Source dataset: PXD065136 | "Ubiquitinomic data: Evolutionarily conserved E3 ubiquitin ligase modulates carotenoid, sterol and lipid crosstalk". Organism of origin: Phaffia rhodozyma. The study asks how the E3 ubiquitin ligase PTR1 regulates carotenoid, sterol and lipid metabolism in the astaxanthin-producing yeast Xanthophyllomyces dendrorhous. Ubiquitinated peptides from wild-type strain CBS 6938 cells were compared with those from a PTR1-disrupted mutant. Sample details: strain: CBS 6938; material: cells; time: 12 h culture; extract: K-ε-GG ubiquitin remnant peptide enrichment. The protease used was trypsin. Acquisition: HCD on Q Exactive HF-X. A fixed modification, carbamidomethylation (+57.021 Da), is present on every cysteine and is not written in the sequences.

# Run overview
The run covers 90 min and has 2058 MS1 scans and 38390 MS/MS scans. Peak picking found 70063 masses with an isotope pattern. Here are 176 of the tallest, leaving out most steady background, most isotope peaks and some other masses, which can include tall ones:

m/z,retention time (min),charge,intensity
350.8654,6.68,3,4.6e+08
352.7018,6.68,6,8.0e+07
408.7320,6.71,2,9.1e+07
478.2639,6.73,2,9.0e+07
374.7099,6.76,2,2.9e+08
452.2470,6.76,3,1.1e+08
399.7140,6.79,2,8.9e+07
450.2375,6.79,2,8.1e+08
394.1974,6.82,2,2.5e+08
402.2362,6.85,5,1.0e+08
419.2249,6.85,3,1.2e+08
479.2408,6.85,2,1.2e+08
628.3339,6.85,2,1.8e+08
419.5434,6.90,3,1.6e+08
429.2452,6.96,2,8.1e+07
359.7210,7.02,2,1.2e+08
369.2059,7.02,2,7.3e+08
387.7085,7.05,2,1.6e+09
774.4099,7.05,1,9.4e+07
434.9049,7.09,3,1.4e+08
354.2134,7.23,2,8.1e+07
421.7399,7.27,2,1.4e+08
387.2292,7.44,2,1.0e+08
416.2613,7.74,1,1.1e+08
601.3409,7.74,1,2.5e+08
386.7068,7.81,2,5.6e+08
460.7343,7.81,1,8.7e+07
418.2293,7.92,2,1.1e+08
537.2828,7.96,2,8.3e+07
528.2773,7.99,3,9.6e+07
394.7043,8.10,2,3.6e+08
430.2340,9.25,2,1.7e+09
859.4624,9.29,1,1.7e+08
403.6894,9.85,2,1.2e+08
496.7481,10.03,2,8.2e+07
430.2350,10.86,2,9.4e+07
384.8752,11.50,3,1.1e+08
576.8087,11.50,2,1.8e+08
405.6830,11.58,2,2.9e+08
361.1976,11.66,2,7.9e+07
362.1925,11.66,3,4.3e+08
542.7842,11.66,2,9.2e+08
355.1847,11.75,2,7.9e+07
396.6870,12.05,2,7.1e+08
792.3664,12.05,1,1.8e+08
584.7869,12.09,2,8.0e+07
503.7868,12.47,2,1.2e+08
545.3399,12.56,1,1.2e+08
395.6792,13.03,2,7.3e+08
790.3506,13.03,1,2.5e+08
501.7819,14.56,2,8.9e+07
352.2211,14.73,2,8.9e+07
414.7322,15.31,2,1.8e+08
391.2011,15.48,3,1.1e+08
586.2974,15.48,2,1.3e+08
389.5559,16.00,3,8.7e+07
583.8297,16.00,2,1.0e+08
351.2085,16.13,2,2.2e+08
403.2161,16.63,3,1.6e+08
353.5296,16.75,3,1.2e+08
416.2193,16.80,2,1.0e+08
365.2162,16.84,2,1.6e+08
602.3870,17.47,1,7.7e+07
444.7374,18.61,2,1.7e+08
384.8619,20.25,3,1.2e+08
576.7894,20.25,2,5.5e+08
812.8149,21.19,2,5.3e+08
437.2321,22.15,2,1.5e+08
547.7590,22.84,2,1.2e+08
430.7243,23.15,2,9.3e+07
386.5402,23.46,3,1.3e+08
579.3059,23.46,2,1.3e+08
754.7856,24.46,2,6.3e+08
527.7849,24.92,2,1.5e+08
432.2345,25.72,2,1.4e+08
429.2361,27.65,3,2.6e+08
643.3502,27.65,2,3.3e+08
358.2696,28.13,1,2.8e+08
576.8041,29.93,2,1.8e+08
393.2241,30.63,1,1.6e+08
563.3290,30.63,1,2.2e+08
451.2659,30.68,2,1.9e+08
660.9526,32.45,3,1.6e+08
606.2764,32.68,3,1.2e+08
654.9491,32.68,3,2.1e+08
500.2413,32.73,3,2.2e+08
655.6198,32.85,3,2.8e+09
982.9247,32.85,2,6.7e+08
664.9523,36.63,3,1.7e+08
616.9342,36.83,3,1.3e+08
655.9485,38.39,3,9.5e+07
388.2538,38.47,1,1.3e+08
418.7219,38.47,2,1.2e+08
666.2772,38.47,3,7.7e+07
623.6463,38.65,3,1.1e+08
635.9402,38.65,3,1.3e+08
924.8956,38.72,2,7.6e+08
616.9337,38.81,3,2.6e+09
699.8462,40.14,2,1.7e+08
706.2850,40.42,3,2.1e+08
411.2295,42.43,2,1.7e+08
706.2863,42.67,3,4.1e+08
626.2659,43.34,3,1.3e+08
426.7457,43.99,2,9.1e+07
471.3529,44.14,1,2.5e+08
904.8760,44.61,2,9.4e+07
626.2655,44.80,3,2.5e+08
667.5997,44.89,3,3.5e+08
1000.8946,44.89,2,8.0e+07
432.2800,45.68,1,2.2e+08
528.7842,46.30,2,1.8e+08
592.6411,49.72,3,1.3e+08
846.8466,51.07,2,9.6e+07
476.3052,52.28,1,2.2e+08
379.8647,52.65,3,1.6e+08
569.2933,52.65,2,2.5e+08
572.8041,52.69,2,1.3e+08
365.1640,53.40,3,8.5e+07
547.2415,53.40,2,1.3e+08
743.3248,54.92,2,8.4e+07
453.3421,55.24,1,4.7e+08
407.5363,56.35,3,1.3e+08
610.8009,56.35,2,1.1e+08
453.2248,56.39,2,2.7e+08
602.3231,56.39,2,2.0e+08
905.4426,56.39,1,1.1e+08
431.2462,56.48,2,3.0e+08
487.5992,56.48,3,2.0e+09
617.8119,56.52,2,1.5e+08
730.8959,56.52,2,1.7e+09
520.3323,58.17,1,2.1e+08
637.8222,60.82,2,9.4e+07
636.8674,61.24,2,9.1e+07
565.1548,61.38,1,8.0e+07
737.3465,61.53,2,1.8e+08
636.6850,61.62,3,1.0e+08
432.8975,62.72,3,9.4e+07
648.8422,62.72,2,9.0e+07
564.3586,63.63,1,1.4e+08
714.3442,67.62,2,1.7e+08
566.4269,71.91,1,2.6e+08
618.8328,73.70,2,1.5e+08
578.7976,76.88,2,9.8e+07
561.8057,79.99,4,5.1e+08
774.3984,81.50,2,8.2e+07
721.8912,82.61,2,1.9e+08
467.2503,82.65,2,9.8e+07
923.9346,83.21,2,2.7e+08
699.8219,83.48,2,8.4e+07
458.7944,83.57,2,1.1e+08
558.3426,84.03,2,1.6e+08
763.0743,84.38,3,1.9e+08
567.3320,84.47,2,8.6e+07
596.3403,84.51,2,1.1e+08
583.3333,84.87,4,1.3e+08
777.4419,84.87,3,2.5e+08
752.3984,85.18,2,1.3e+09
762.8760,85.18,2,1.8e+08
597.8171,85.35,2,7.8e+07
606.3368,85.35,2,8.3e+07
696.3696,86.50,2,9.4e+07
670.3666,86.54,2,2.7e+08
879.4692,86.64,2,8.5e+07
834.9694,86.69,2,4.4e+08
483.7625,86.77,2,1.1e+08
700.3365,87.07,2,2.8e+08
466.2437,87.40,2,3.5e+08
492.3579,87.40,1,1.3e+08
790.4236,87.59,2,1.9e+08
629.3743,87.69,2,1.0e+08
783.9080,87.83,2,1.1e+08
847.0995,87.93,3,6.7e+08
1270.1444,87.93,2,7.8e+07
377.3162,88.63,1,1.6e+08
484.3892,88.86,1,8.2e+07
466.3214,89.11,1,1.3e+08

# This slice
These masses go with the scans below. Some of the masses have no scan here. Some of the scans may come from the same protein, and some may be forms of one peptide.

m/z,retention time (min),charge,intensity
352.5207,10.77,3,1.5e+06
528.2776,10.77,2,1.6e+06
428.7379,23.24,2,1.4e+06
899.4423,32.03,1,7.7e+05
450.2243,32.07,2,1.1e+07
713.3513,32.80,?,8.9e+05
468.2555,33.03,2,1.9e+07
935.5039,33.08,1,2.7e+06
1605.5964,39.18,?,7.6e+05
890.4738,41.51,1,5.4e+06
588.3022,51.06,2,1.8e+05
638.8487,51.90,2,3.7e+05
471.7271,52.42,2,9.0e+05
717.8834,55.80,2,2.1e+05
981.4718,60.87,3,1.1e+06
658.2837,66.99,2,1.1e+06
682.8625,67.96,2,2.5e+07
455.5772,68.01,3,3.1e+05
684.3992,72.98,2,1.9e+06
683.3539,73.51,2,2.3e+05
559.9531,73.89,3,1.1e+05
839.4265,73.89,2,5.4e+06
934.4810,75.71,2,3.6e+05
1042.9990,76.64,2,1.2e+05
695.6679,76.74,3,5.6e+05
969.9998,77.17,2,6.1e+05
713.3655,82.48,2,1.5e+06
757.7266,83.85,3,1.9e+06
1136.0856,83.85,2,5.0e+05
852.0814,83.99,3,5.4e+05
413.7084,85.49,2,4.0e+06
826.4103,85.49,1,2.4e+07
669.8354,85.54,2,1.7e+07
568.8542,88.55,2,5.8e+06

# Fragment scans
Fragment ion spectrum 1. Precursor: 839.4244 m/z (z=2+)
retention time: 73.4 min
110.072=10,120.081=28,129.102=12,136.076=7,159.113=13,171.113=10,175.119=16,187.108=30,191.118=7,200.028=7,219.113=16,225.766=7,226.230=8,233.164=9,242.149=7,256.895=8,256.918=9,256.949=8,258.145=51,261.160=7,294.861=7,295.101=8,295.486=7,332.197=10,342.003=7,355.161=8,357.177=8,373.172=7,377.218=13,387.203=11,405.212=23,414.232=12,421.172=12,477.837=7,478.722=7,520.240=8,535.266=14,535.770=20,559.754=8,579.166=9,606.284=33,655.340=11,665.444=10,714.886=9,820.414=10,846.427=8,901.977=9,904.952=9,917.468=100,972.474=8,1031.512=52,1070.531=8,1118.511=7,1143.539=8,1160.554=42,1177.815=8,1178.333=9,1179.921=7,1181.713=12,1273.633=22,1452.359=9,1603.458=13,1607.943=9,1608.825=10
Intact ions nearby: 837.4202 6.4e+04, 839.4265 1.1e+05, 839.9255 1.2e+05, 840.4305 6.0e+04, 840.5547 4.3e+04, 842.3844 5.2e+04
Peptide candidates:
#1 SVAFLENPTISSQER [confident]
Protein: ATP synthase subunit 5, mitochondrial (A0A0F7SL48, Phaffia rhodozyma)
Ion assignments: 120.081 (F immonium); 159.113 (a2); 171.113 (int VA); 175.119 (y1); 187.108 (b2); 191.118 (int AF-CO); 219.113 (int AF); 233.164 (int FL-CO); 258.145 (b3); 261.160 (int FL); 332.197 (int AFL); 357.177 (int LEN); 377.218 (a4); 387.203 (b4-H2O); 405.212 (b4); 606.284 (y5); 820.414 (y7); 917.468 (y8); 1031.512 (y9); 1160.554 (y10); 1273.633 (y11)

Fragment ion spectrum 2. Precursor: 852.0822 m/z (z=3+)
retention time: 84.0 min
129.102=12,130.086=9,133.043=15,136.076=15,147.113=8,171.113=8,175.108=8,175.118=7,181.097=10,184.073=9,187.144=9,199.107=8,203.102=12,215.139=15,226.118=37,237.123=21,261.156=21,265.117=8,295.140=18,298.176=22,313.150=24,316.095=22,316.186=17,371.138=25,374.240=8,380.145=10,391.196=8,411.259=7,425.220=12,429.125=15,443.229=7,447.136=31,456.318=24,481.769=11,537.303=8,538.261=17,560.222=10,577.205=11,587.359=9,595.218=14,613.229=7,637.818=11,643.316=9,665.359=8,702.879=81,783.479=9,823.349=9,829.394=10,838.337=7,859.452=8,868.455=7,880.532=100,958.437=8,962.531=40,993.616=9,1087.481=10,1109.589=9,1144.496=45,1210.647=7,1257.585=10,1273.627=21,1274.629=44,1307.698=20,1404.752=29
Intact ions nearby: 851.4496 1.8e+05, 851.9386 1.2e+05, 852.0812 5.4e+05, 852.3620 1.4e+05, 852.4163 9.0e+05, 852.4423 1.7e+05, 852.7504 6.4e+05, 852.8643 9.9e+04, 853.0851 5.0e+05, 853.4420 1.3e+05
Peptide candidates:
#1 TTCSYPQPTNPPTFPSIQYINK [confident]
Protein: Exodeoxyribonuclease iii (A0A0F7SRL4, Phaffia rhodozyma)
Ion assignments: 129.102 (y1-H2O); 130.086 (y1-NH3); 133.043 (C(cam) immonium); 136.076 (Y immonium); 147.113 (y1); 175.108 (a2); 203.102 (b2); 261.156 (y2); 295.140 (int PTN-H2O); 298.176 (int PSI); 313.150 (int PTN); 374.240 (y3); 391.196 (int YIN); 443.229 (int PPTF); 481.769 (y8^2+); 537.303 (y4); 538.261 (int PQPTN); 595.218 (b5-H2O); 613.229 (b5); 665.359 (y5); 702.879 (y12^2+); 838.337 (b7); 962.531 (y8); 1109.589 (y9); 1210.647 (y10); 1307.698 (y11); 1404.752 (y12)

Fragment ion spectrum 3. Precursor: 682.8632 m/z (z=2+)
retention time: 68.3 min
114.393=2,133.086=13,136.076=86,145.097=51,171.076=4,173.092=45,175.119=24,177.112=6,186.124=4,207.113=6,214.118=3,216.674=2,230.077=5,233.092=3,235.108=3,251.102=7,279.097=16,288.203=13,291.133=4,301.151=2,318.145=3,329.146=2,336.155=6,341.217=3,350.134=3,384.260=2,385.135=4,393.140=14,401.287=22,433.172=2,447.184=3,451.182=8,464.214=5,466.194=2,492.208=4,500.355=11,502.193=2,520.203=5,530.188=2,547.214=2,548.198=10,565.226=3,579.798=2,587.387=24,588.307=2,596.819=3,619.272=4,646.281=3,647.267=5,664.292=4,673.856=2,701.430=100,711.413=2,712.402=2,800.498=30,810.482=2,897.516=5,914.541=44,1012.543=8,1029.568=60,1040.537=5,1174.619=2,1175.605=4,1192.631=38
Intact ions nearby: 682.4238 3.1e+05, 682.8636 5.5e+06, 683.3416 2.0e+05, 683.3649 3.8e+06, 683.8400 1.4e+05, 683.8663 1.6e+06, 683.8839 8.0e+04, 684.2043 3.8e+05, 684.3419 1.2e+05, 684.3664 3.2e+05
Peptide candidates:
#1 TAYDNVNSVLIR [confident]
Protein: Isocitrate dehydrogenase [NAD] subunit 2, mitochondrial (IDH, A0A0F7SJG1, Phaffia rhodozyma)
Ion assignments: 136.076 (Y immonium); 145.097 (a2); 173.092 (b2); 175.119 (y1); 186.124 (int NV-CO); 207.113 (int AY-CO); 214.118 (int NV); 230.077 (int DN); 235.108 (int AY); 251.102 (int YD-CO); 279.097 (int YD); 288.203 (y2); 301.151 (int VNS); 318.145 (b3-H2O); 329.146 (int DNV); 336.155 (b3); 350.134 (int AYD); 384.260 (y3-NH3); 393.140 (int YDN); 401.287 (y3); 433.172 (b4-H2O); 451.182 (b4); 492.208 (int YDNV); 500.355 (y4); 547.214 (b5-H2O); 548.198 (b5-NH3); 565.226 (b5); 587.387 (y5); 588.307 (y10-NH3^2+); 596.819 (y10^2+); 646.281 (b6-H2O); 647.267 (b6-NH3); 664.292 (b6); 673.856 (p-H2O^2+); 701.430 (y6); 800.498 (y7); 897.516 (y8-NH3); 914.541 (y8); 1012.543 (y9-NH3); 1029.568 (y9); 1174.619 (y10-H2O); 1175.605 (y10-NH3); 1192.631 (y10)

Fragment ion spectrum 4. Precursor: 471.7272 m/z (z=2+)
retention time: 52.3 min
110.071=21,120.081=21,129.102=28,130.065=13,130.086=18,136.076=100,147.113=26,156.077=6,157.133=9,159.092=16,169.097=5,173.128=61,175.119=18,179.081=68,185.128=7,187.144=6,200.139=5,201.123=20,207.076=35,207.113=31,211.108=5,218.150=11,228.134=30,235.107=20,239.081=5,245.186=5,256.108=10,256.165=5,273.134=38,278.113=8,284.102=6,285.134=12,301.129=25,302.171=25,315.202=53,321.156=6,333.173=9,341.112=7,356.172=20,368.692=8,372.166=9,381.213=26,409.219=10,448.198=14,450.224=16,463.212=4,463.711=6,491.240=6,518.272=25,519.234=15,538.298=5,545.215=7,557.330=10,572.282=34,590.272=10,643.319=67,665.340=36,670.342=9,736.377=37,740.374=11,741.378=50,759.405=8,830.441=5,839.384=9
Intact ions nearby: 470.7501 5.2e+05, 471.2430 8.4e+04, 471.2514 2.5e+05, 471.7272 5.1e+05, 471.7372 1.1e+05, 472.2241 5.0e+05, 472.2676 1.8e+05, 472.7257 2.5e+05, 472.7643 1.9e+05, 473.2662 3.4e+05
Peptide candidates:
#1 (carb)-YAFHYAK [probable]
Protein: Isocitrate dehydrogenase [NAD] subunit 2, mitochondrial (IDH, A0A0F7SJG1, Phaffia rhodozyma)
Ion assignments: 110.071 (H immonium); 120.081 (F immonium); 129.102 (y1-H2O); 130.086 (y1-NH3); 136.076 (Y immonium); 147.113 (y1); 179.081 (a1); 200.139 (y2-H2O); 201.123 (y2-NH3); 207.076 (b1); 218.150 (y2); 278.113 (b2); 333.173 (y5^2+); 356.172 (int AFH); 368.692 (y6^2+); 372.166 (int HYA); 381.213 (y3); 448.198 (int FHY); 463.212 (p-NH3^2+); 518.272 (y4); 519.234 (int AFHY); 665.340 (y5); 736.377 (y6)

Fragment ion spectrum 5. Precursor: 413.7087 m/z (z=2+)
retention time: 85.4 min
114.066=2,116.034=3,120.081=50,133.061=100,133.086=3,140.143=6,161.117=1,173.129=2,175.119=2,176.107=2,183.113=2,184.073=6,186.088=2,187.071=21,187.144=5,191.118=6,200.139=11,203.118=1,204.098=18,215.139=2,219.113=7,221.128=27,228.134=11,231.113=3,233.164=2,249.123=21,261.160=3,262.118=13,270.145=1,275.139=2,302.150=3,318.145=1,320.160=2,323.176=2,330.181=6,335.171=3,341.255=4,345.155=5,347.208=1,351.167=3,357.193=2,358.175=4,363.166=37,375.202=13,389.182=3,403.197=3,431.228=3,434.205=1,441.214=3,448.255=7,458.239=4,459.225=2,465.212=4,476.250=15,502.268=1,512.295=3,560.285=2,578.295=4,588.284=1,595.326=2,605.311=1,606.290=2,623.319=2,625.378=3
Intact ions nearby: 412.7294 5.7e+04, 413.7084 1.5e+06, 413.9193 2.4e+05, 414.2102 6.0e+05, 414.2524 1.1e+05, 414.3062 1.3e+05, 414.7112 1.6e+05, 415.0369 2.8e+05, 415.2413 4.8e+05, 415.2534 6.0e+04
Peptide candidates:
#1 TFNLFAN [probable]
Protein: Isocitrate dehydrogenase [NAD] subunit 2, mitochondrial (IDH, A0A0F7SJG1, Phaffia rhodozyma)
Ion assignments: 116.034 (y1-NH3); 120.081 (F immonium); 133.061 (y1); 186.088 (y2-H2O); 187.071 (y2-NH3); 191.118 (int FA-CO); 200.139 (int NL-CO); 204.098 (y2); 219.113 (int FA); 221.128 (a2); 228.134 (int NL); 231.113 (b2-H2O); 233.164 (int LF-CO); 249.123 (b2); 261.160 (int LF); 262.118 (int FN); 335.171 (a3); 345.155 (b3-H2O); 351.167 (y3); 363.166 (b3); 375.202 (int FNL); 448.255 (a4); 458.239 (b4-H2O); 459.225 (b4-NH3); 476.250 (b4); 578.295 (y5); 595.326 (a5); 605.311 (b5-H2O); 606.290 (b5-NH3); 623.319 (b5)

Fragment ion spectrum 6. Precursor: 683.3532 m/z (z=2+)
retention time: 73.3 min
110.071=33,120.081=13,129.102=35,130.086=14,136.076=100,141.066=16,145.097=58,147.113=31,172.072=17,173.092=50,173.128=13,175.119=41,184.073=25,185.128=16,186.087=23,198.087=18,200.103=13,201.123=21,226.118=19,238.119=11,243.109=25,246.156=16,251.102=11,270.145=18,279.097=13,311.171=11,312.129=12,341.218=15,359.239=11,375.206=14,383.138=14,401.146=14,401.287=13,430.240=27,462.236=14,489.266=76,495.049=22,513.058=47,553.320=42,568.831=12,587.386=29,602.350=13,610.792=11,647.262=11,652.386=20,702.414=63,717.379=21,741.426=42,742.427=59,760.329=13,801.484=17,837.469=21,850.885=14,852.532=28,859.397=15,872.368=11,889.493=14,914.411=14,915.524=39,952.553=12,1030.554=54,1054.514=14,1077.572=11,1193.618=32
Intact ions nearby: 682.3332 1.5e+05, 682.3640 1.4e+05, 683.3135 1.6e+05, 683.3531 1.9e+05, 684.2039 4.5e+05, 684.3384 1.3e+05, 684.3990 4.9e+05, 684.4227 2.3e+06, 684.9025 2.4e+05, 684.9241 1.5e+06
Compared with scan 3, the neutral mass is about 0.98 Da heavier. The peaks in common include scan 3's b2, y1, y3 and y5. Shifted by that mass: that scan's y6 to 702.414, y7 to 801.484, y8 to 915.524, y9 to 1030.554, y10 to 1193.618.
Peptide candidates:
#1 TAYDNVN(deam)SVLIR [confident]
Protein: Isocitrate dehydrogenase [NAD] subunit 2, mitochondrial (IDH, A0A0F7SJG1, Phaffia rhodozyma)
Ion assignments: 136.076 (Y immonium); 145.097 (a2); 173.092 (b2); 175.119 (y1); 401.287 (y3); 587.386 (y5); 647.262 (b6-NH3); 702.414 (y6); 801.484 (y7); 915.524 (y8); 1030.554 (y9); 1193.618 (y10)

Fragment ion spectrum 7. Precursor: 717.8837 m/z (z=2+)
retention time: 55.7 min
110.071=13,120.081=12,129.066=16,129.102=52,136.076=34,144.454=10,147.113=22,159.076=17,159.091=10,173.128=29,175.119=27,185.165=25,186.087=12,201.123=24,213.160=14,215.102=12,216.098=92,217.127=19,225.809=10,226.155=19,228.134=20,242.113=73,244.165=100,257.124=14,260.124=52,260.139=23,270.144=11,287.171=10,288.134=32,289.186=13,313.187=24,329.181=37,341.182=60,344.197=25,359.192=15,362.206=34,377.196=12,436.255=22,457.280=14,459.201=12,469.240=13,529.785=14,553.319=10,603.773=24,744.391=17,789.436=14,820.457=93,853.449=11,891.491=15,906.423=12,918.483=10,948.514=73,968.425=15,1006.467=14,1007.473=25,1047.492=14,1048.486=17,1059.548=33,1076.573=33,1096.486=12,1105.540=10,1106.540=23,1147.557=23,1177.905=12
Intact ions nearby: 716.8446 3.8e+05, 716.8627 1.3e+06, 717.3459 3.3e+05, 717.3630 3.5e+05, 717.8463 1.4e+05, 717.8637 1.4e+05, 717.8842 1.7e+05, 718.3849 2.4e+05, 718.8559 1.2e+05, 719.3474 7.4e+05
Peptide candidates:
#1 SATVQGAPTSVFAAK [confident]
Protein: Isocitrate dehydrogenase [NAD] subunit 2, mitochondrial (IDH, A0A0F7SJG1, Phaffia rhodozyma)
Ion assignments: 120.081 (F immonium); 129.102 (y1-H2O); 147.113 (y1); 159.076 (b2); 201.123 (y2-NH3); 242.113 (b3-H2O); 257.124 (int QGA); 260.124 (b3); 270.144 (int APT); 289.186 (y3); 329.181 (int TVQ); 341.182 (b4-H2O); 359.192 (b4); 362.206 (y7^2+); 436.255 (y4); 469.240 (b5-H2O); 529.785 (y11-H2O^2+); 820.457 (y8); 891.491 (y9); 948.514 (y10); 1059.548 (y11-NH3); 1076.573 (y11)

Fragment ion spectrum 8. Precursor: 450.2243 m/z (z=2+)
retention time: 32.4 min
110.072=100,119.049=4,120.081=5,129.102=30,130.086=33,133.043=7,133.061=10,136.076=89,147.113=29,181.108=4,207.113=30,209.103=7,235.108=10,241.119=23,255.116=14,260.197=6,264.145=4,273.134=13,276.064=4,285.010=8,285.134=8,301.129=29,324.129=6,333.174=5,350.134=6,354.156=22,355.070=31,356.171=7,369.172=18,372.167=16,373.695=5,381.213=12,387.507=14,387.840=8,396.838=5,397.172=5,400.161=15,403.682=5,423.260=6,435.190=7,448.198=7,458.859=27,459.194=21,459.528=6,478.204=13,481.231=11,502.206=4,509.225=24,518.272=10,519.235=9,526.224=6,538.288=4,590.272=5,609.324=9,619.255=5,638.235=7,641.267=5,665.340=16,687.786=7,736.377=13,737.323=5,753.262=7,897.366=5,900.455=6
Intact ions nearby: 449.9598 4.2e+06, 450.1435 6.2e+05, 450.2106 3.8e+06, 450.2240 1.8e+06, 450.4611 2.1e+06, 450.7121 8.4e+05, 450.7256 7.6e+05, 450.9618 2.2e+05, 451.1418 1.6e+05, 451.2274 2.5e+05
Compared with scan 4, this peptide measures about 43.01 Da lighter. Shared peaks include that scan's y1, y3, y4, y5, y5^2+ and y6. Shifted by that mass: that scan's b2 to 235.108.
Peptide candidates:
#1 YAFHYAK [confident]
Protein: Isocitrate dehydrogenase [NAD] subunit 2, mitochondrial (IDH, A0A0F7SJG1, Phaffia rhodozyma)
Ion assignments: 110.072 (H immonium); 120.081 (F immonium); 129.102 (y1-H2O); 130.086 (y1-NH3); 136.076 (Y immonium); 147.113 (y1); 207.113 (a2); 235.108 (b2); 285.134 (int FH); 333.174 (y5^2+); 356.171 (int AFH); 381.213 (y3); 448.198 (int FHY); 518.272 (y4); 519.235 (b4); 665.340 (y5); 736.377 (y6)
Another precursor seems to contribute: HYAHIDCPGHADYIK, 4+, precursor 449.96. Ions: 260.197 (y2); 301.129 (b2); 372.167 (b3); 423.260 (y3); 509.225 (b4); 538.288 (y4); 609.324 (y5); 897.366 (b7); 900.455 (y8)

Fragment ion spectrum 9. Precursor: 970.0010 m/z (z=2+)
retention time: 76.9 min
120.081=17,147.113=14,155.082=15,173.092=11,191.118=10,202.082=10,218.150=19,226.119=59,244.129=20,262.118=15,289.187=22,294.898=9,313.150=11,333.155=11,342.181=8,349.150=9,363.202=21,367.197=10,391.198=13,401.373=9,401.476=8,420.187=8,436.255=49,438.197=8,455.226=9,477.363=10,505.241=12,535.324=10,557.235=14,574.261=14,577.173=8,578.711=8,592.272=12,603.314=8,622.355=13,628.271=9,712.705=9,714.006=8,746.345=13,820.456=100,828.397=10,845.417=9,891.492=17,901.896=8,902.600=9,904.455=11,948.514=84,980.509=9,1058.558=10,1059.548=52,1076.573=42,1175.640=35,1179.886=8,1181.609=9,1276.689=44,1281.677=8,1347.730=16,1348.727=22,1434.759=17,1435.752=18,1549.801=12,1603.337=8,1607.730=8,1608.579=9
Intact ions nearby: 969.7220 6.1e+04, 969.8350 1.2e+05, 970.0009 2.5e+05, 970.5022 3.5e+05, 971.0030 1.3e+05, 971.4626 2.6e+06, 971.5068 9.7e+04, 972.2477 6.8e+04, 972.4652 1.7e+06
Against scan 7, this peptide measures about 504.23 Da heavier. Shared peaks include scan 7's y1, y3, y4, y8, y9, y10 and y11.
Peptide candidates:
#1 ATAFNSATVQGAPTSVFAAK [confident]
Protein: Isocitrate dehydrogenase [NAD] subunit 2, mitochondrial (IDH, A0A0F7SJG1, Phaffia rhodozyma)
Ion assignments: 120.081 (F immonium); 147.113 (y1); 155.082 (b2-H2O); 173.092 (b2); 202.082 (int NS); 218.150 (y2); 226.119 (b3-H2O); 244.129 (b3); 262.118 (int FN); 289.187 (y3); 333.155 (int AFN); 349.150 (int FNS); 363.202 (a4); 391.198 (b4); 420.187 (int AFNS); 436.255 (y4); 505.241 (b5); 535.324 (y5); 574.261 (b6-H2O); 592.272 (b6); 603.314 (int PTSVFA); 622.355 (y6); 746.345 (b8-H2O); 820.456 (y8); 845.417 (b9-H2O); 891.492 (y9); 948.514 (y10); 1058.558 (y11-H2O); 1059.548 (y11-NH3); 1076.573 (y11); 1175.640 (y12); 1276.689 (y13); 1347.730 (y14); 1348.727 (y14 isotope); 1434.759 (y15); 1435.752 (y15 isotope)

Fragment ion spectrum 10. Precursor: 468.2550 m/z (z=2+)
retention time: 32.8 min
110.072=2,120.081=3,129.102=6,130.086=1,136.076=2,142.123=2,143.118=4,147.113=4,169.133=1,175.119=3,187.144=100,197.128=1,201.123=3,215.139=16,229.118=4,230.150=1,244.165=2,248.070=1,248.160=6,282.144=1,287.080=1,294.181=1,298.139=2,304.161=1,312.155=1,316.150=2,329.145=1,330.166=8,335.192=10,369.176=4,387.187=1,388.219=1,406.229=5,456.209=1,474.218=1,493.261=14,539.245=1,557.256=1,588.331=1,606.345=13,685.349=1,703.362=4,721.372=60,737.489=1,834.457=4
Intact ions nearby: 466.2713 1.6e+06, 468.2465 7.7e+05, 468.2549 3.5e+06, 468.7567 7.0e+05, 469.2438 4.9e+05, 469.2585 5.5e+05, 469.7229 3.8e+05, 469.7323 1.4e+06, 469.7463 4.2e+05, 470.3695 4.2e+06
Peptide candidates:
#1 TLDLSASTK [confident]
Protein: ATP synthase subunit 5, mitochondrial (A0A0F7SL48, Phaffia rhodozyma)
Ion assignments: 129.102 (y1-H2O); 130.086 (y1-NH3); 147.113 (y1); 187.144 (a2); 197.128 (b2-H2O); 201.123 (int LS); 215.139 (b2); 229.118 (int LD); 230.150 (y2-H2O); 248.160 (y2); 298.139 (int DLS-H2O); 312.155 (b3-H2O); 316.150 (int DLS); 330.166 (b3); 335.192 (y3); 387.187 (int DLSA); 388.219 (y4-H2O); 406.229 (y4); 493.261 (y5); 588.331 (y6-H2O); 606.345 (y6); 703.362 (y7-H2O); 721.372 (y7); 834.457 (y8)

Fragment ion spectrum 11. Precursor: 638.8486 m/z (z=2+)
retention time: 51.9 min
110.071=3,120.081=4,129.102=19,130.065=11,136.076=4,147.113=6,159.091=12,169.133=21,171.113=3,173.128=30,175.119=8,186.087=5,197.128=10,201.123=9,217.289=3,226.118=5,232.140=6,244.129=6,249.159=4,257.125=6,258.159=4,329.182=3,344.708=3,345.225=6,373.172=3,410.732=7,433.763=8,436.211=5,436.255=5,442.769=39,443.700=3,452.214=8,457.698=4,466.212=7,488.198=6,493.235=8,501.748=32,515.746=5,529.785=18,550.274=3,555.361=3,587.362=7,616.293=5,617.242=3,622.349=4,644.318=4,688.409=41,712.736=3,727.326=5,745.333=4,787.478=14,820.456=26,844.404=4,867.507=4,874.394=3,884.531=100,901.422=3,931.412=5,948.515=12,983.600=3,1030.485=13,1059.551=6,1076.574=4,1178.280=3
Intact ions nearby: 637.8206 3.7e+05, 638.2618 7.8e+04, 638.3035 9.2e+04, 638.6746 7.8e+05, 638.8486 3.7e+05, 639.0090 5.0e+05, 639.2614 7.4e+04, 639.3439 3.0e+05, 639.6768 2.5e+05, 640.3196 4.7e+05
Compared with scan 7, this peptide measures about 158.07 Da lighter. Shared peaks include scan 7's y1, y4, y8, y10 and y11. Shifted by that mass: scan 7's b4 to 201.123 (b2 here).
Peptide candidates:
#1 TVQGAPTSVFAAK [confident]
Protein: Isocitrate dehydrogenase [NAD] subunit 2, mitochondrial (IDH, A0A0F7SJG1, Phaffia rhodozyma)
Ion assignments: 120.081 (F immonium); 129.102 (y1-H2O); 147.113 (y1); 173.128 (a2); 201.123 (b2); 226.118 (int GAP); 257.125 (int QGA); 329.182 (b3); 410.732 (y8^2+); 436.255 (y4); 529.785 (y11-H2O^2+); 820.456 (y8); 948.515 (y10); 1059.551 (b11); 1076.574 (y11)

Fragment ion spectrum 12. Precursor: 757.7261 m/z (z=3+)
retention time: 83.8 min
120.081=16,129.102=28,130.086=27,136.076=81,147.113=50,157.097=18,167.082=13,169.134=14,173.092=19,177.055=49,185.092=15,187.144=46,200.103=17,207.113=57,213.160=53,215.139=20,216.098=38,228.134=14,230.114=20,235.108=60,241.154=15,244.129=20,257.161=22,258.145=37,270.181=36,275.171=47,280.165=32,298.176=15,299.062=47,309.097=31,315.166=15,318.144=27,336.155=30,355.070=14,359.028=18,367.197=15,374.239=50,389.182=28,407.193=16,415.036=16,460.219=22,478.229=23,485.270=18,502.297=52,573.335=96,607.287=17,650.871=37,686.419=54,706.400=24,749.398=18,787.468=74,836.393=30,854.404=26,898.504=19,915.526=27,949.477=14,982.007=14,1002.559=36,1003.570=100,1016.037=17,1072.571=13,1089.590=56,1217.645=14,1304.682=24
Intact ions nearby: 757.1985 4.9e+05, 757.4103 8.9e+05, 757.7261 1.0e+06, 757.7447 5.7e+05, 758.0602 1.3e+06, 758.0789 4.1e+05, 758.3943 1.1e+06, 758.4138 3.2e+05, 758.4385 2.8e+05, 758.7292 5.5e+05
Peptide candidates:
#1 YATAAFTGALSQSSQTLAQVQK [confident]
Protein: ATP synthase subunit 5, mitochondrial (A0A0F7SL48, Phaffia rhodozyma)
Ion assignments: 120.081 (F immonium); 129.102 (y1-H2O); 130.086 (y1-NH3); 136.076 (Y immonium); 147.113 (y1); 173.092 (int AT); 187.144 (int TL-CO); 200.103 (int AQ); 207.113 (a2); 215.139 (int TL); 216.098 (int SQ); 228.134 (int QV); 230.114 (int QT); 235.108 (b2); 244.129 (int ATA); 257.161 (y2-H2O); 258.145 (y2-NH3); 275.171 (y2); 315.166 (int ATAA); 318.144 (b3-H2O); 336.155 (b3); 374.239 (y3); 389.182 (b4-H2O); 407.193 (b4); 460.219 (b5-H2O); 478.229 (b5); 485.270 (y4-NH3); 502.297 (y4); 573.335 (y5); 607.287 (b6-H2O); 686.419 (y6); 787.468 (y7); 836.393 (b9-H2O); 854.404 (b9); 898.504 (y8-NH3); 915.526 (y8); 949.477 (b10-H2O); 1002.559 (y9); 1072.571 (y10-NH3); 1089.590 (y10); 1217.645 (y11); 1304.682 (y12)

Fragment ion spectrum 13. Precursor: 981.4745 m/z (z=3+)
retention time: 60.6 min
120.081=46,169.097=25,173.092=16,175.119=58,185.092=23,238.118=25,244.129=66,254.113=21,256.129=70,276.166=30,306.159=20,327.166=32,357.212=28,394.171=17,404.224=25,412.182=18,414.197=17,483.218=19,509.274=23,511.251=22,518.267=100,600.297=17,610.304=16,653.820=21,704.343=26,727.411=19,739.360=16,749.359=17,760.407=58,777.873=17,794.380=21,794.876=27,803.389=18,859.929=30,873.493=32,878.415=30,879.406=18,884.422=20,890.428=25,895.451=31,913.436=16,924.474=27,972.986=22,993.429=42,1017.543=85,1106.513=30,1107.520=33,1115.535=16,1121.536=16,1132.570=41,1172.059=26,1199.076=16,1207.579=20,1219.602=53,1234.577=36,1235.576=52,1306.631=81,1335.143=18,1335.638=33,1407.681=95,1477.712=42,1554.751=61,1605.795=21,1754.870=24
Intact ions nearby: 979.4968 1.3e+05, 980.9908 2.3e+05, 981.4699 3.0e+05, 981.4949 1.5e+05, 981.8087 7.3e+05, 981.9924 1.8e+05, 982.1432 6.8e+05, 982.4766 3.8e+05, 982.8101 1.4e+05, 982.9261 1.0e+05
Peptide candidates:
#1 VSSPSAATTNNSASLFTSSDGSLK(gg)NQTR [confident]
Protein: Actin cytoskeleton-regulatory complex protein SLA1 (A0A0F7SSB7, Phaffia rhodozyma)
Ion assignments: 120.081 (F immonium); 169.097 (b2-H2O); 173.092 (int AT); 175.119 (y1); 185.092 (int SP); 244.129 (int AAT); 256.129 (b3-H2O); 276.166 (y2); 327.166 (int PSAA); 404.224 (y3); 509.274 (y8^2+); 511.251 (b6-H2O); 518.267 (y4); 600.297 (b7); 610.304 (y10^2+); 653.820 (y11^2+); 704.343 (y12^2+); 760.407 (y5); 777.873 (y13^2+); 873.493 (y6); 890.428 (y25^3+); 1017.543 (y8); 1115.535 (y9-NH3); 1121.536 (y20^2+); 1132.570 (y9); 1172.059 (y21^2+); 1199.076 (y22-NH3^2+); 1207.579 (y22^2+); 1219.602 (y10); 1234.577 (y23-NH3^2+); 1306.631 (y11); 1335.143 (y25^2+); 1335.638 (y25^2+ isotope); 1407.681 (y12); 1554.751 (y13); 1754.870 (y15)

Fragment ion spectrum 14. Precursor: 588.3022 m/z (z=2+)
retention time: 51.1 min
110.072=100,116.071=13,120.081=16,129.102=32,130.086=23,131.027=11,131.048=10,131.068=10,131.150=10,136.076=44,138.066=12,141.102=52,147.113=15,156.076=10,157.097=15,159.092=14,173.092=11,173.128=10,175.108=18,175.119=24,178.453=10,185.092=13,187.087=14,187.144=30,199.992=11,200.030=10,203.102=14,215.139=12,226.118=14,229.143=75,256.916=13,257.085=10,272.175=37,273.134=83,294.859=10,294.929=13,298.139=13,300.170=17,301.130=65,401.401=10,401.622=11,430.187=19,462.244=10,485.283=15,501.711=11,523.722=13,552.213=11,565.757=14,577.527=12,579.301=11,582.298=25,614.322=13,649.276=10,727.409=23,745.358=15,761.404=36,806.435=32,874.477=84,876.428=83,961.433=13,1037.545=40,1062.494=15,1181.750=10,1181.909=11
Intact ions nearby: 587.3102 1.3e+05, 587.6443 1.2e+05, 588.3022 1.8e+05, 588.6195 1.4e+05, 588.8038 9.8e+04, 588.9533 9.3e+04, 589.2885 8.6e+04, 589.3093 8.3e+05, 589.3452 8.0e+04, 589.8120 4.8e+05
Peptide candidates:
#1 LWDGK(gg)TWR [probable]
Protein: Lysyl hydrolase/glycosyltransferase family 25 (A0A0F7SED5, Phaffia rhodozyma)
Ion assignments: 159.092 (W immonium); 175.119 (y1); 272.175 (a2); 300.170 (b2); 462.244 (y3); 579.301 (p-H2O^2+); 761.404 (y5); 876.428 (y6)

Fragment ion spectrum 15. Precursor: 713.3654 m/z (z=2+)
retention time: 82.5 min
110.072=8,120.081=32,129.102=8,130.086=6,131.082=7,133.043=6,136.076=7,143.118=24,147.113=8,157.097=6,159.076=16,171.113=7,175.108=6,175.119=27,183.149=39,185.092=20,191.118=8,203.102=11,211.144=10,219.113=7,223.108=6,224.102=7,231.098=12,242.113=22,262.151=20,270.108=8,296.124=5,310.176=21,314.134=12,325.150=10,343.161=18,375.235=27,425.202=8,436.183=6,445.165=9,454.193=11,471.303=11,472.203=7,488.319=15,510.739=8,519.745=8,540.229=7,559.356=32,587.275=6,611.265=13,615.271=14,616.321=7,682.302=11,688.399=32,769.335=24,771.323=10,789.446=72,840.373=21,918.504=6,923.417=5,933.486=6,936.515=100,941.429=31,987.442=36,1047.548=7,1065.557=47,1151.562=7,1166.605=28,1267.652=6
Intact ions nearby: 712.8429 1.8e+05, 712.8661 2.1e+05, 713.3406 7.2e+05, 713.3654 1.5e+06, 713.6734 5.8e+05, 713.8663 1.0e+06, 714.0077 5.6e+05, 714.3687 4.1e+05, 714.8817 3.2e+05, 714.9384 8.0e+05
Peptide candidates:
#1 ASTTEFTEAILSR [confident]
Protein: Isocitrate dehydrogenase [NAD] subunit 2, mitochondrial (IDH, A0A0F7SJG1, Phaffia rhodozyma)
Ion assignments: 120.081 (F immonium); 131.082 (a2); 159.076 (b2); 175.108 (int TT-CO); 175.119 (y1); 185.092 (int TT-H2O); 203.102 (int TT); 231.098 (int TE); 242.113 (b3-H2O); 262.151 (y2); 343.161 (b4-H2O); 375.235 (y3); 472.203 (b5-H2O); 488.319 (y4); 559.356 (y5); 688.399 (y6); 789.446 (y7); 918.504 (y8-H2O); 936.515 (y8); 1047.548 (y9-H2O); 1065.557 (y9); 1166.605 (y10); 1267.652 (y11)

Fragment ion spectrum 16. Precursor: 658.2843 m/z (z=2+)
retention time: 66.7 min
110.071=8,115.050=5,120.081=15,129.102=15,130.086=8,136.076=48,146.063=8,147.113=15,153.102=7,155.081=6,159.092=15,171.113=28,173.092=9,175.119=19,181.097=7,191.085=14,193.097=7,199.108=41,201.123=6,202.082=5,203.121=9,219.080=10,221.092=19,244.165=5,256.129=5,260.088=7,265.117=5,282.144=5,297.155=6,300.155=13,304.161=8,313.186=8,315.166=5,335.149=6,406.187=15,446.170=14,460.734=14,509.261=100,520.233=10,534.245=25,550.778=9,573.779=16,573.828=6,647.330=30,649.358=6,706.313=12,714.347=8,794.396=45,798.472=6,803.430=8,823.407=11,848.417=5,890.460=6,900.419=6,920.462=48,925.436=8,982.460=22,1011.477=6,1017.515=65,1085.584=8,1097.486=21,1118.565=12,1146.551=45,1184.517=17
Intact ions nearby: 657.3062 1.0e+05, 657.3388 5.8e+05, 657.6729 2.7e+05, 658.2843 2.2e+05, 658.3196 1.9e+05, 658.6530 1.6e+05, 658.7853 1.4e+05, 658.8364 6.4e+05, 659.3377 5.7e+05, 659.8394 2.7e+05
Peptide candidates:
#1 MSDGMFLQACR [confident]
Protein: Isocitrate dehydrogenase [NAD] subunit 2, mitochondrial (IDH, A0A0F7SJG1, Phaffia rhodozyma)
Ion assignments: 120.081 (F immonium); 175.119 (y1); 191.085 (a2); 219.080 (b2); 260.088 (int SDG); 313.186 (int LQA); 335.149 (y2); 406.187 (y3); 534.245 (y4); 647.330 (y5); 794.396 (y6); 925.436 (y7); 982.460 (y8); 1097.486 (y9); 1184.517 (y10)
Another precursor seems to contribute: TPTPPGQWTGFK, 2+, precursor 658.84. Ions: 147.113 (y1); 199.108 (b2); 300.155 (b3); 823.407 (y7); 920.462 (y8); 1017.515 (y9); 1118.565 (y10)

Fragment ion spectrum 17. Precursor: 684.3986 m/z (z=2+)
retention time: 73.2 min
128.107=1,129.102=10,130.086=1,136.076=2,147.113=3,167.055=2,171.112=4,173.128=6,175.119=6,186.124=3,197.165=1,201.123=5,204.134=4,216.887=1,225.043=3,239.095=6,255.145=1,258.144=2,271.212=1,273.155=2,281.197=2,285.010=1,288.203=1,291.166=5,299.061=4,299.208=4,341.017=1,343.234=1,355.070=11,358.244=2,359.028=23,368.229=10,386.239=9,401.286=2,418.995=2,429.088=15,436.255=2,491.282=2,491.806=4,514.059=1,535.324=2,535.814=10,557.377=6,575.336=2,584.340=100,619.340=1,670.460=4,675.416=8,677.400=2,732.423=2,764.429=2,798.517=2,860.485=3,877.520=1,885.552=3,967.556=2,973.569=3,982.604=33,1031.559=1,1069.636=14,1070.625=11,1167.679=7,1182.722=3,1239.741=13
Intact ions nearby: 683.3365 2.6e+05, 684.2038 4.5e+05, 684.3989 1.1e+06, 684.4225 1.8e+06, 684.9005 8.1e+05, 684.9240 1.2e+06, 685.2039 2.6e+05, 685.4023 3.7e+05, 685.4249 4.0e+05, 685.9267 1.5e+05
Peptide candidates:
#1 VTPPLQLQSLSGK [confident]
Protein: ATP synthase subunit 5, mitochondrial (A0A0F7SL48, Phaffia rhodozyma)
Ion assignments: 129.102 (y1-H2O); 130.086 (y1-NH3); 147.113 (y1); 173.128 (a2); 201.123 (b2); 204.134 (y2); 258.144 (int LSG); 273.155 (y3-H2O); 291.166 (y3); 386.239 (y4-H2O); 436.255 (int PPLQ); 491.282 (y5); 535.814 (y10^2+); 575.336 (y11-H2O^2+); 584.340 (y11^2+); 619.340 (y6); 677.400 (int PPLQLQ); 732.423 (y7); 860.485 (y8); 877.520 (b8); 973.569 (y9); 1070.625 (y10); 1167.679 (y11)
Another precursor seems to contribute: KGLSPSQIGVILR, 2+, precursor 684.42. Ions: 175.119 (y1); 186.124 (b2); 288.203 (y2); 299.208 (b3); 401.286 (y3); 557.377 (y5); 670.460 (y6); 798.517 (y7); 885.552 (y8); 967.556 (b10); 982.604 (y9); 1069.636 (y10); 1182.722 (y11); 1239.741 (y12)

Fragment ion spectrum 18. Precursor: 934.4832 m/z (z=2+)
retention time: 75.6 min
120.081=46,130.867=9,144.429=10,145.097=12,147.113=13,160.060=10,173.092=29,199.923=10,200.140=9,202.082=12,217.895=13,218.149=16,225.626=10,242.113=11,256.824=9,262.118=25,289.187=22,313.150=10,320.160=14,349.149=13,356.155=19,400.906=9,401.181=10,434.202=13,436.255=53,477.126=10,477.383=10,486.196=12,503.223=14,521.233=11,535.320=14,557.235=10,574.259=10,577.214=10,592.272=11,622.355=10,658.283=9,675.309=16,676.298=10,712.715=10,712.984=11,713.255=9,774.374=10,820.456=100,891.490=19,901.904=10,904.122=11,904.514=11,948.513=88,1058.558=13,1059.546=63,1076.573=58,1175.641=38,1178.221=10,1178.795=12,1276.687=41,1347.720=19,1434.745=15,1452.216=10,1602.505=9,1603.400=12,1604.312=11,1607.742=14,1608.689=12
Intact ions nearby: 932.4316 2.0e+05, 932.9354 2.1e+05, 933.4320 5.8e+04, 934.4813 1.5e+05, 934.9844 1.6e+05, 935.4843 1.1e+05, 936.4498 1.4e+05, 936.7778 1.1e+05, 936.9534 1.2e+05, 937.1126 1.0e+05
Compared with scan 9, this peptide measures about 71.04 Da lighter. Recurring here: scan 9's y8, y9, y10, y11, y12, y13, y14 and y15. Shifted by that mass: that scan's b3 to 173.092 (b2 here), b4 to 320.160 (b3 here), b5 to 434.202 (b4 here), b6 to 521.233 (b5 here).
Peptide candidates:
#1 TAFNSATVQGAPTSVFAAK [confident]
Protein: Isocitrate dehydrogenase [NAD] subunit 2, mitochondrial (IDH, A0A0F7SJG1, Phaffia rhodozyma)
Ion assignments: 120.081 (F immonium); 145.097 (a2); 147.113 (y1); 173.092 (b2); 200.140 (y2-H2O); 202.082 (int NS); 218.149 (y2); 262.118 (int FN); 289.187 (y3); 320.160 (b3); 349.149 (int FNS); 434.202 (b4); 436.255 (y4); 503.223 (b5-H2O); 521.233 (b5); 535.320 (y5); 574.259 (b6-H2O); 592.272 (b6); 622.355 (y6); 675.309 (b7-H2O); 676.298 (b7-NH3); 774.374 (b8-H2O); 820.456 (y8); 891.490 (y9); 948.513 (y10); 1058.558 (y11-H2O); 1059.546 (y11-NH3); 1076.573 (y11); 1175.641 (y12); 1276.687 (y13); 1347.720 (y14); 1434.745 (y15)

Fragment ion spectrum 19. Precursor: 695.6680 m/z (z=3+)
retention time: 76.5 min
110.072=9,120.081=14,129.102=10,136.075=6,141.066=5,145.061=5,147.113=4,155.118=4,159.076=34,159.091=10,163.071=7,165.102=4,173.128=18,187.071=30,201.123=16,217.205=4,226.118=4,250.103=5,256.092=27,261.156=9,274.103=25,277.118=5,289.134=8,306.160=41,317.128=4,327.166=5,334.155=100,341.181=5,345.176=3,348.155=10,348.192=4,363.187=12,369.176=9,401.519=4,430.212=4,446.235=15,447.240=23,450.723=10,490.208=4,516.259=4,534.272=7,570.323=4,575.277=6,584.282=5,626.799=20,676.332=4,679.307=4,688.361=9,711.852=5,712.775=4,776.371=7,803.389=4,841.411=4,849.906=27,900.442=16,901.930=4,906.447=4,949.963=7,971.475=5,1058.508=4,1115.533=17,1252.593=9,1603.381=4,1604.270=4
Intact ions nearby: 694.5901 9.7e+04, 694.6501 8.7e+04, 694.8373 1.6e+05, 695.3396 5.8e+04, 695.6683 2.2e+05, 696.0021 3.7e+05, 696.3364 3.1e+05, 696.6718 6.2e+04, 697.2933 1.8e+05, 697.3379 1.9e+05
Peptide candidates:
#1 DASIFEAVHGSAPDIEGQNK [confident]
Protein: Isocitrate dehydrogenase [NAD] subunit 2, mitochondrial (IDH, A0A0F7SJG1, Phaffia rhodozyma)
Ion assignments: 110.072 (H immonium); 120.081 (F immonium); 129.102 (y1-H2O); 145.061 (int GS); 147.113 (y1); 159.076 (a2); 173.128 (int SI-CO); 187.071 (b2); 201.123 (int SI); 256.092 (b3-H2O); 261.156 (y2); 274.103 (b3); 277.118 (int FE); 348.155 (int FEA); 348.192 (int SIF); 369.176 (b4-H2O); 446.235 (y4); 450.723 (y8^2+); 575.277 (y5); 626.799 (y12^2+); 676.332 (y13^2+); 688.361 (y6); 711.852 (y14^2+); 776.371 (y15^2+); 803.389 (y7); 849.906 (y16^2+); 900.442 (y8); 906.447 (y17^2+); 949.963 (y18^2+); 971.475 (y9); 1058.508 (y10); 1115.533 (y11); 1252.593 (y12)

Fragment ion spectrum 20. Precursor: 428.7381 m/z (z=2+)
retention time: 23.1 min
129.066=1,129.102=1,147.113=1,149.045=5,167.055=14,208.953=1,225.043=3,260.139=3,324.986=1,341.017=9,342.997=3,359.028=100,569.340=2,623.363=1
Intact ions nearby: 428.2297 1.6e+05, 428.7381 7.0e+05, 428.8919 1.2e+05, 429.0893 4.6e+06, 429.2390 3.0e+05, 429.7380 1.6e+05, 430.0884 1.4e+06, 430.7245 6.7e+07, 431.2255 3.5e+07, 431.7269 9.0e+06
Peptide candidates:
#1 TWHTALK [probable]
Protein: Lysyl hydrolase/glycosyltransferase family 25 (A0A0F7SED5, Phaffia rhodozyma)
Ion assignments: 129.102 (y1-H2O); 147.113 (y1); 260.139 (a2); 569.340 (y5)

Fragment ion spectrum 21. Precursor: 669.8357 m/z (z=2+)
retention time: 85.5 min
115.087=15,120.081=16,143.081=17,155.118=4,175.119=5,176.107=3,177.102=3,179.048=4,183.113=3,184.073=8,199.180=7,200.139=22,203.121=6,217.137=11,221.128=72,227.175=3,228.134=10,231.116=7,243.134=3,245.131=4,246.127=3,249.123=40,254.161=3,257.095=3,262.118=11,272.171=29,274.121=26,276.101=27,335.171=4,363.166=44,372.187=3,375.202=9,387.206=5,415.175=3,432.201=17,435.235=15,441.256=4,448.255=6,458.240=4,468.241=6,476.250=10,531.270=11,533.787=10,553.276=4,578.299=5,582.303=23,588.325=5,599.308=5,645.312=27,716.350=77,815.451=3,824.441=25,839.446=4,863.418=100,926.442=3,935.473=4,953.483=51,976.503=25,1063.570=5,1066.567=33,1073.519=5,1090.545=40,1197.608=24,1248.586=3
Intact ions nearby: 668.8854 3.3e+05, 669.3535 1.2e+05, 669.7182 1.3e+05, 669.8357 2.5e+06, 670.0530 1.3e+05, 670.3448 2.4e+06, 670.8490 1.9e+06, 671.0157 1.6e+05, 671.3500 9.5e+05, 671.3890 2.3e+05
Compared with scan 5, this peptide measures about 512.25 Da heavier. The peaks in common include that scan's b2, b3 and b4. Moved by the same mass: scan 5's y1 to 645.312 (y5 here), y2 to 716.350 (y6 here), y3 to 863.418 (y7 here), y5 to 1090.545 (y9 here).
Peptide candidates:
#1 TFNLFANVRPC [confident]
Protein: Isocitrate dehydrogenase [NAD] subunit 2, mitochondrial (IDH, A0A0F7SJG1, Phaffia rhodozyma)
Ion assignments: 120.081 (F immonium); 179.048 (y1); 200.139 (int NL-CO); 221.128 (a2); 228.134 (int NL); 231.116 (b2-H2O); 249.123 (b2); 254.161 (int RP); 262.118 (int FN); 276.101 (y2); 335.171 (a3); 363.166 (b3); 375.202 (int FNL); 415.175 (y3-NH3); 432.201 (y3); 441.256 (int ANVR); 448.255 (a4); 458.240 (b4-H2O); 476.250 (b4); 531.270 (y4); 645.312 (y5); 716.350 (y6); 863.418 (y7); 976.503 (y8); 1063.570 (b9); 1073.519 (y9-NH3); 1090.545 (y9)

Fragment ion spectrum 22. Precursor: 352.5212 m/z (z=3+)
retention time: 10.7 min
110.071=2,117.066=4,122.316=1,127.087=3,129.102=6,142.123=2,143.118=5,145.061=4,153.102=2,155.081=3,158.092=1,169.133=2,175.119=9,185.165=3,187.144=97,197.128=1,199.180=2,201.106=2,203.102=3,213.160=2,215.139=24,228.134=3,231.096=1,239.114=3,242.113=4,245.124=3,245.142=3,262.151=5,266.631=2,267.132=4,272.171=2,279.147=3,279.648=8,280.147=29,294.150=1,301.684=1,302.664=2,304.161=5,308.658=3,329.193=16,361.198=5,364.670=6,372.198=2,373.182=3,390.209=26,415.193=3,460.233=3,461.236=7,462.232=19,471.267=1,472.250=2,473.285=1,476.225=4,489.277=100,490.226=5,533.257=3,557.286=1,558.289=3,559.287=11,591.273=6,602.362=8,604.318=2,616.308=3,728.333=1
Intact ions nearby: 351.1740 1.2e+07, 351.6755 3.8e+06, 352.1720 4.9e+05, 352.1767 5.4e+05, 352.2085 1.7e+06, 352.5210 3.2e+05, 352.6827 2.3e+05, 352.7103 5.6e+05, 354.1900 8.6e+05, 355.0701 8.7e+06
Peptide candidates:
#1 LITHEASER [probable]
Protein: Isocitrate dehydrogenase [NAD] subunit 2, mitochondrial (IDH, A0A0F7SJG1, Phaffia rhodozyma)
Ion assignments: 110.071 (H immonium); 158.092 (y1-NH3); 175.119 (y1); 199.180 (a2); 304.161 (y2); 364.670 (y6^2+); 373.182 (y3-H2O); 415.193 (y7^2+); 462.232 (y4); 591.273 (y5); 728.333 (y6)

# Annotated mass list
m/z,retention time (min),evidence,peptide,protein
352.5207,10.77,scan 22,LITHEASER,IDH
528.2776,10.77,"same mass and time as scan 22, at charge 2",LITHEASER,IDH
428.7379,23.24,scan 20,TWHTALK,Lysyl hydrolase/glycosyltransferase family 25 (A0A0F7SED5)
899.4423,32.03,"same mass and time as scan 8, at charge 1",YAFHYAK,IDH
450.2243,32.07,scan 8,YAFHYAK,IDH
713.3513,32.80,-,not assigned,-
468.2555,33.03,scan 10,TLDLSASTK,"ATP synthase subunit 5, mitochondrial (A0A0F7SL48)"
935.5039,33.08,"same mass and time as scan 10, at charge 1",TLDLSASTK,"ATP synthase subunit 5, mitochondrial (A0A0F7SL48)"
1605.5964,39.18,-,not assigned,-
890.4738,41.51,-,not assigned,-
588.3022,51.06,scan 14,LWDGK(gg)TWR,Lysyl hydrolase/glycosyltransferase family 25 (A0A0F7SED5)
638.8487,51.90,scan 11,TVQGAPTSVFAAK,IDH
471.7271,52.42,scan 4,(carb)-YAFHYAK,IDH
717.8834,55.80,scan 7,SATVQGAPTSVFAAK,IDH
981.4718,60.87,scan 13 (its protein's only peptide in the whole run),VSSPSAATTNNSASLFTSSDGSLK(gg)NQTR,Actin cytoskeleton-regulatory complex protein SLA1 (A0A0F7SSB7) (rests on one peptide)
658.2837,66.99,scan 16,MSDGMFLQACR,IDH
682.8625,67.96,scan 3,TAYDNVNSVLIR,IDH
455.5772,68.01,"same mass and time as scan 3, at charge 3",TAYDNVNSVLIR,IDH
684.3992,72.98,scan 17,VTPPLQLQSLSGK,"ATP synthase subunit 5, mitochondrial (A0A0F7SL48)"
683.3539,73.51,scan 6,TAYDNVN(deam)SVLIR,IDH
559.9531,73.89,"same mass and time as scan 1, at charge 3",SVAFLENPTISSQER,"ATP synthase subunit 5, mitochondrial (A0A0F7SL48)"
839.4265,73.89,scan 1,SVAFLENPTISSQER,"ATP synthase subunit 5, mitochondrial (A0A0F7SL48)"
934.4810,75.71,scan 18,TAFNSATVQGAPTSVFAAK,IDH
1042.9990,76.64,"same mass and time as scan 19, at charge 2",DASIFEAVHGSAPDIEGQNK,IDH
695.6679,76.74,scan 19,DASIFEAVHGSAPDIEGQNK,IDH
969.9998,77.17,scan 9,ATAFNSATVQGAPTSVFAAK,IDH
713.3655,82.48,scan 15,ASTTEFTEAILSR,IDH
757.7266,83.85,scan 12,YATAAFTGALSQSSQTLAQVQK,"ATP synthase subunit 5, mitochondrial (A0A0F7SL48)"
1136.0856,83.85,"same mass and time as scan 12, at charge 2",YATAAFTGALSQSSQTLAQVQK,"ATP synthase subunit 5, mitochondrial (A0A0F7SL48)"
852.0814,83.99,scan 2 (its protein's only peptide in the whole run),TTCSYPQPTNPPTFPSIQYINK,Exodeoxyribonuclease iii (A0A0F7SRL4) (rests on one peptide)
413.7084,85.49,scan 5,TFNLFAN,IDH
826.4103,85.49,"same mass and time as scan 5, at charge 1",TFNLFAN,IDH
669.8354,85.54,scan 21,TFNLFANVRPC,IDH
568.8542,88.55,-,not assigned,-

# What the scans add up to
- Scans 1, 10, 12 and 17: 4 peptides of ATP synthase subunit 5, mitochondrial (A0A0F7SL48, Phaffia rhodozyma). These scans cover residues 22-56, 71-85 and 192-200 of its 212 residues.
- Scans 3, 4, 5, 6, 7, 8, 9, 11, 15, 16, 18, 19, 21 and 22: 12 peptides of Isocitrate dehydrogenase [NAD] subunit 2, mitochondrial (IDH, A0A0F7SJG1, Phaffia rhodozyma). These scans cover residues 22-41, 132-142, 150-161, 185-193, 197-203, 221-231, 298-317 and 365-377 of its 379 residues.
- Scans 14 and 20: 2 peptides of Lysyl hydrolase/glycosyltransferase family 25 (A0A0F7SED5, Phaffia rhodozyma). These scans cover residues 128-135 and 180-186 of its 366 residues.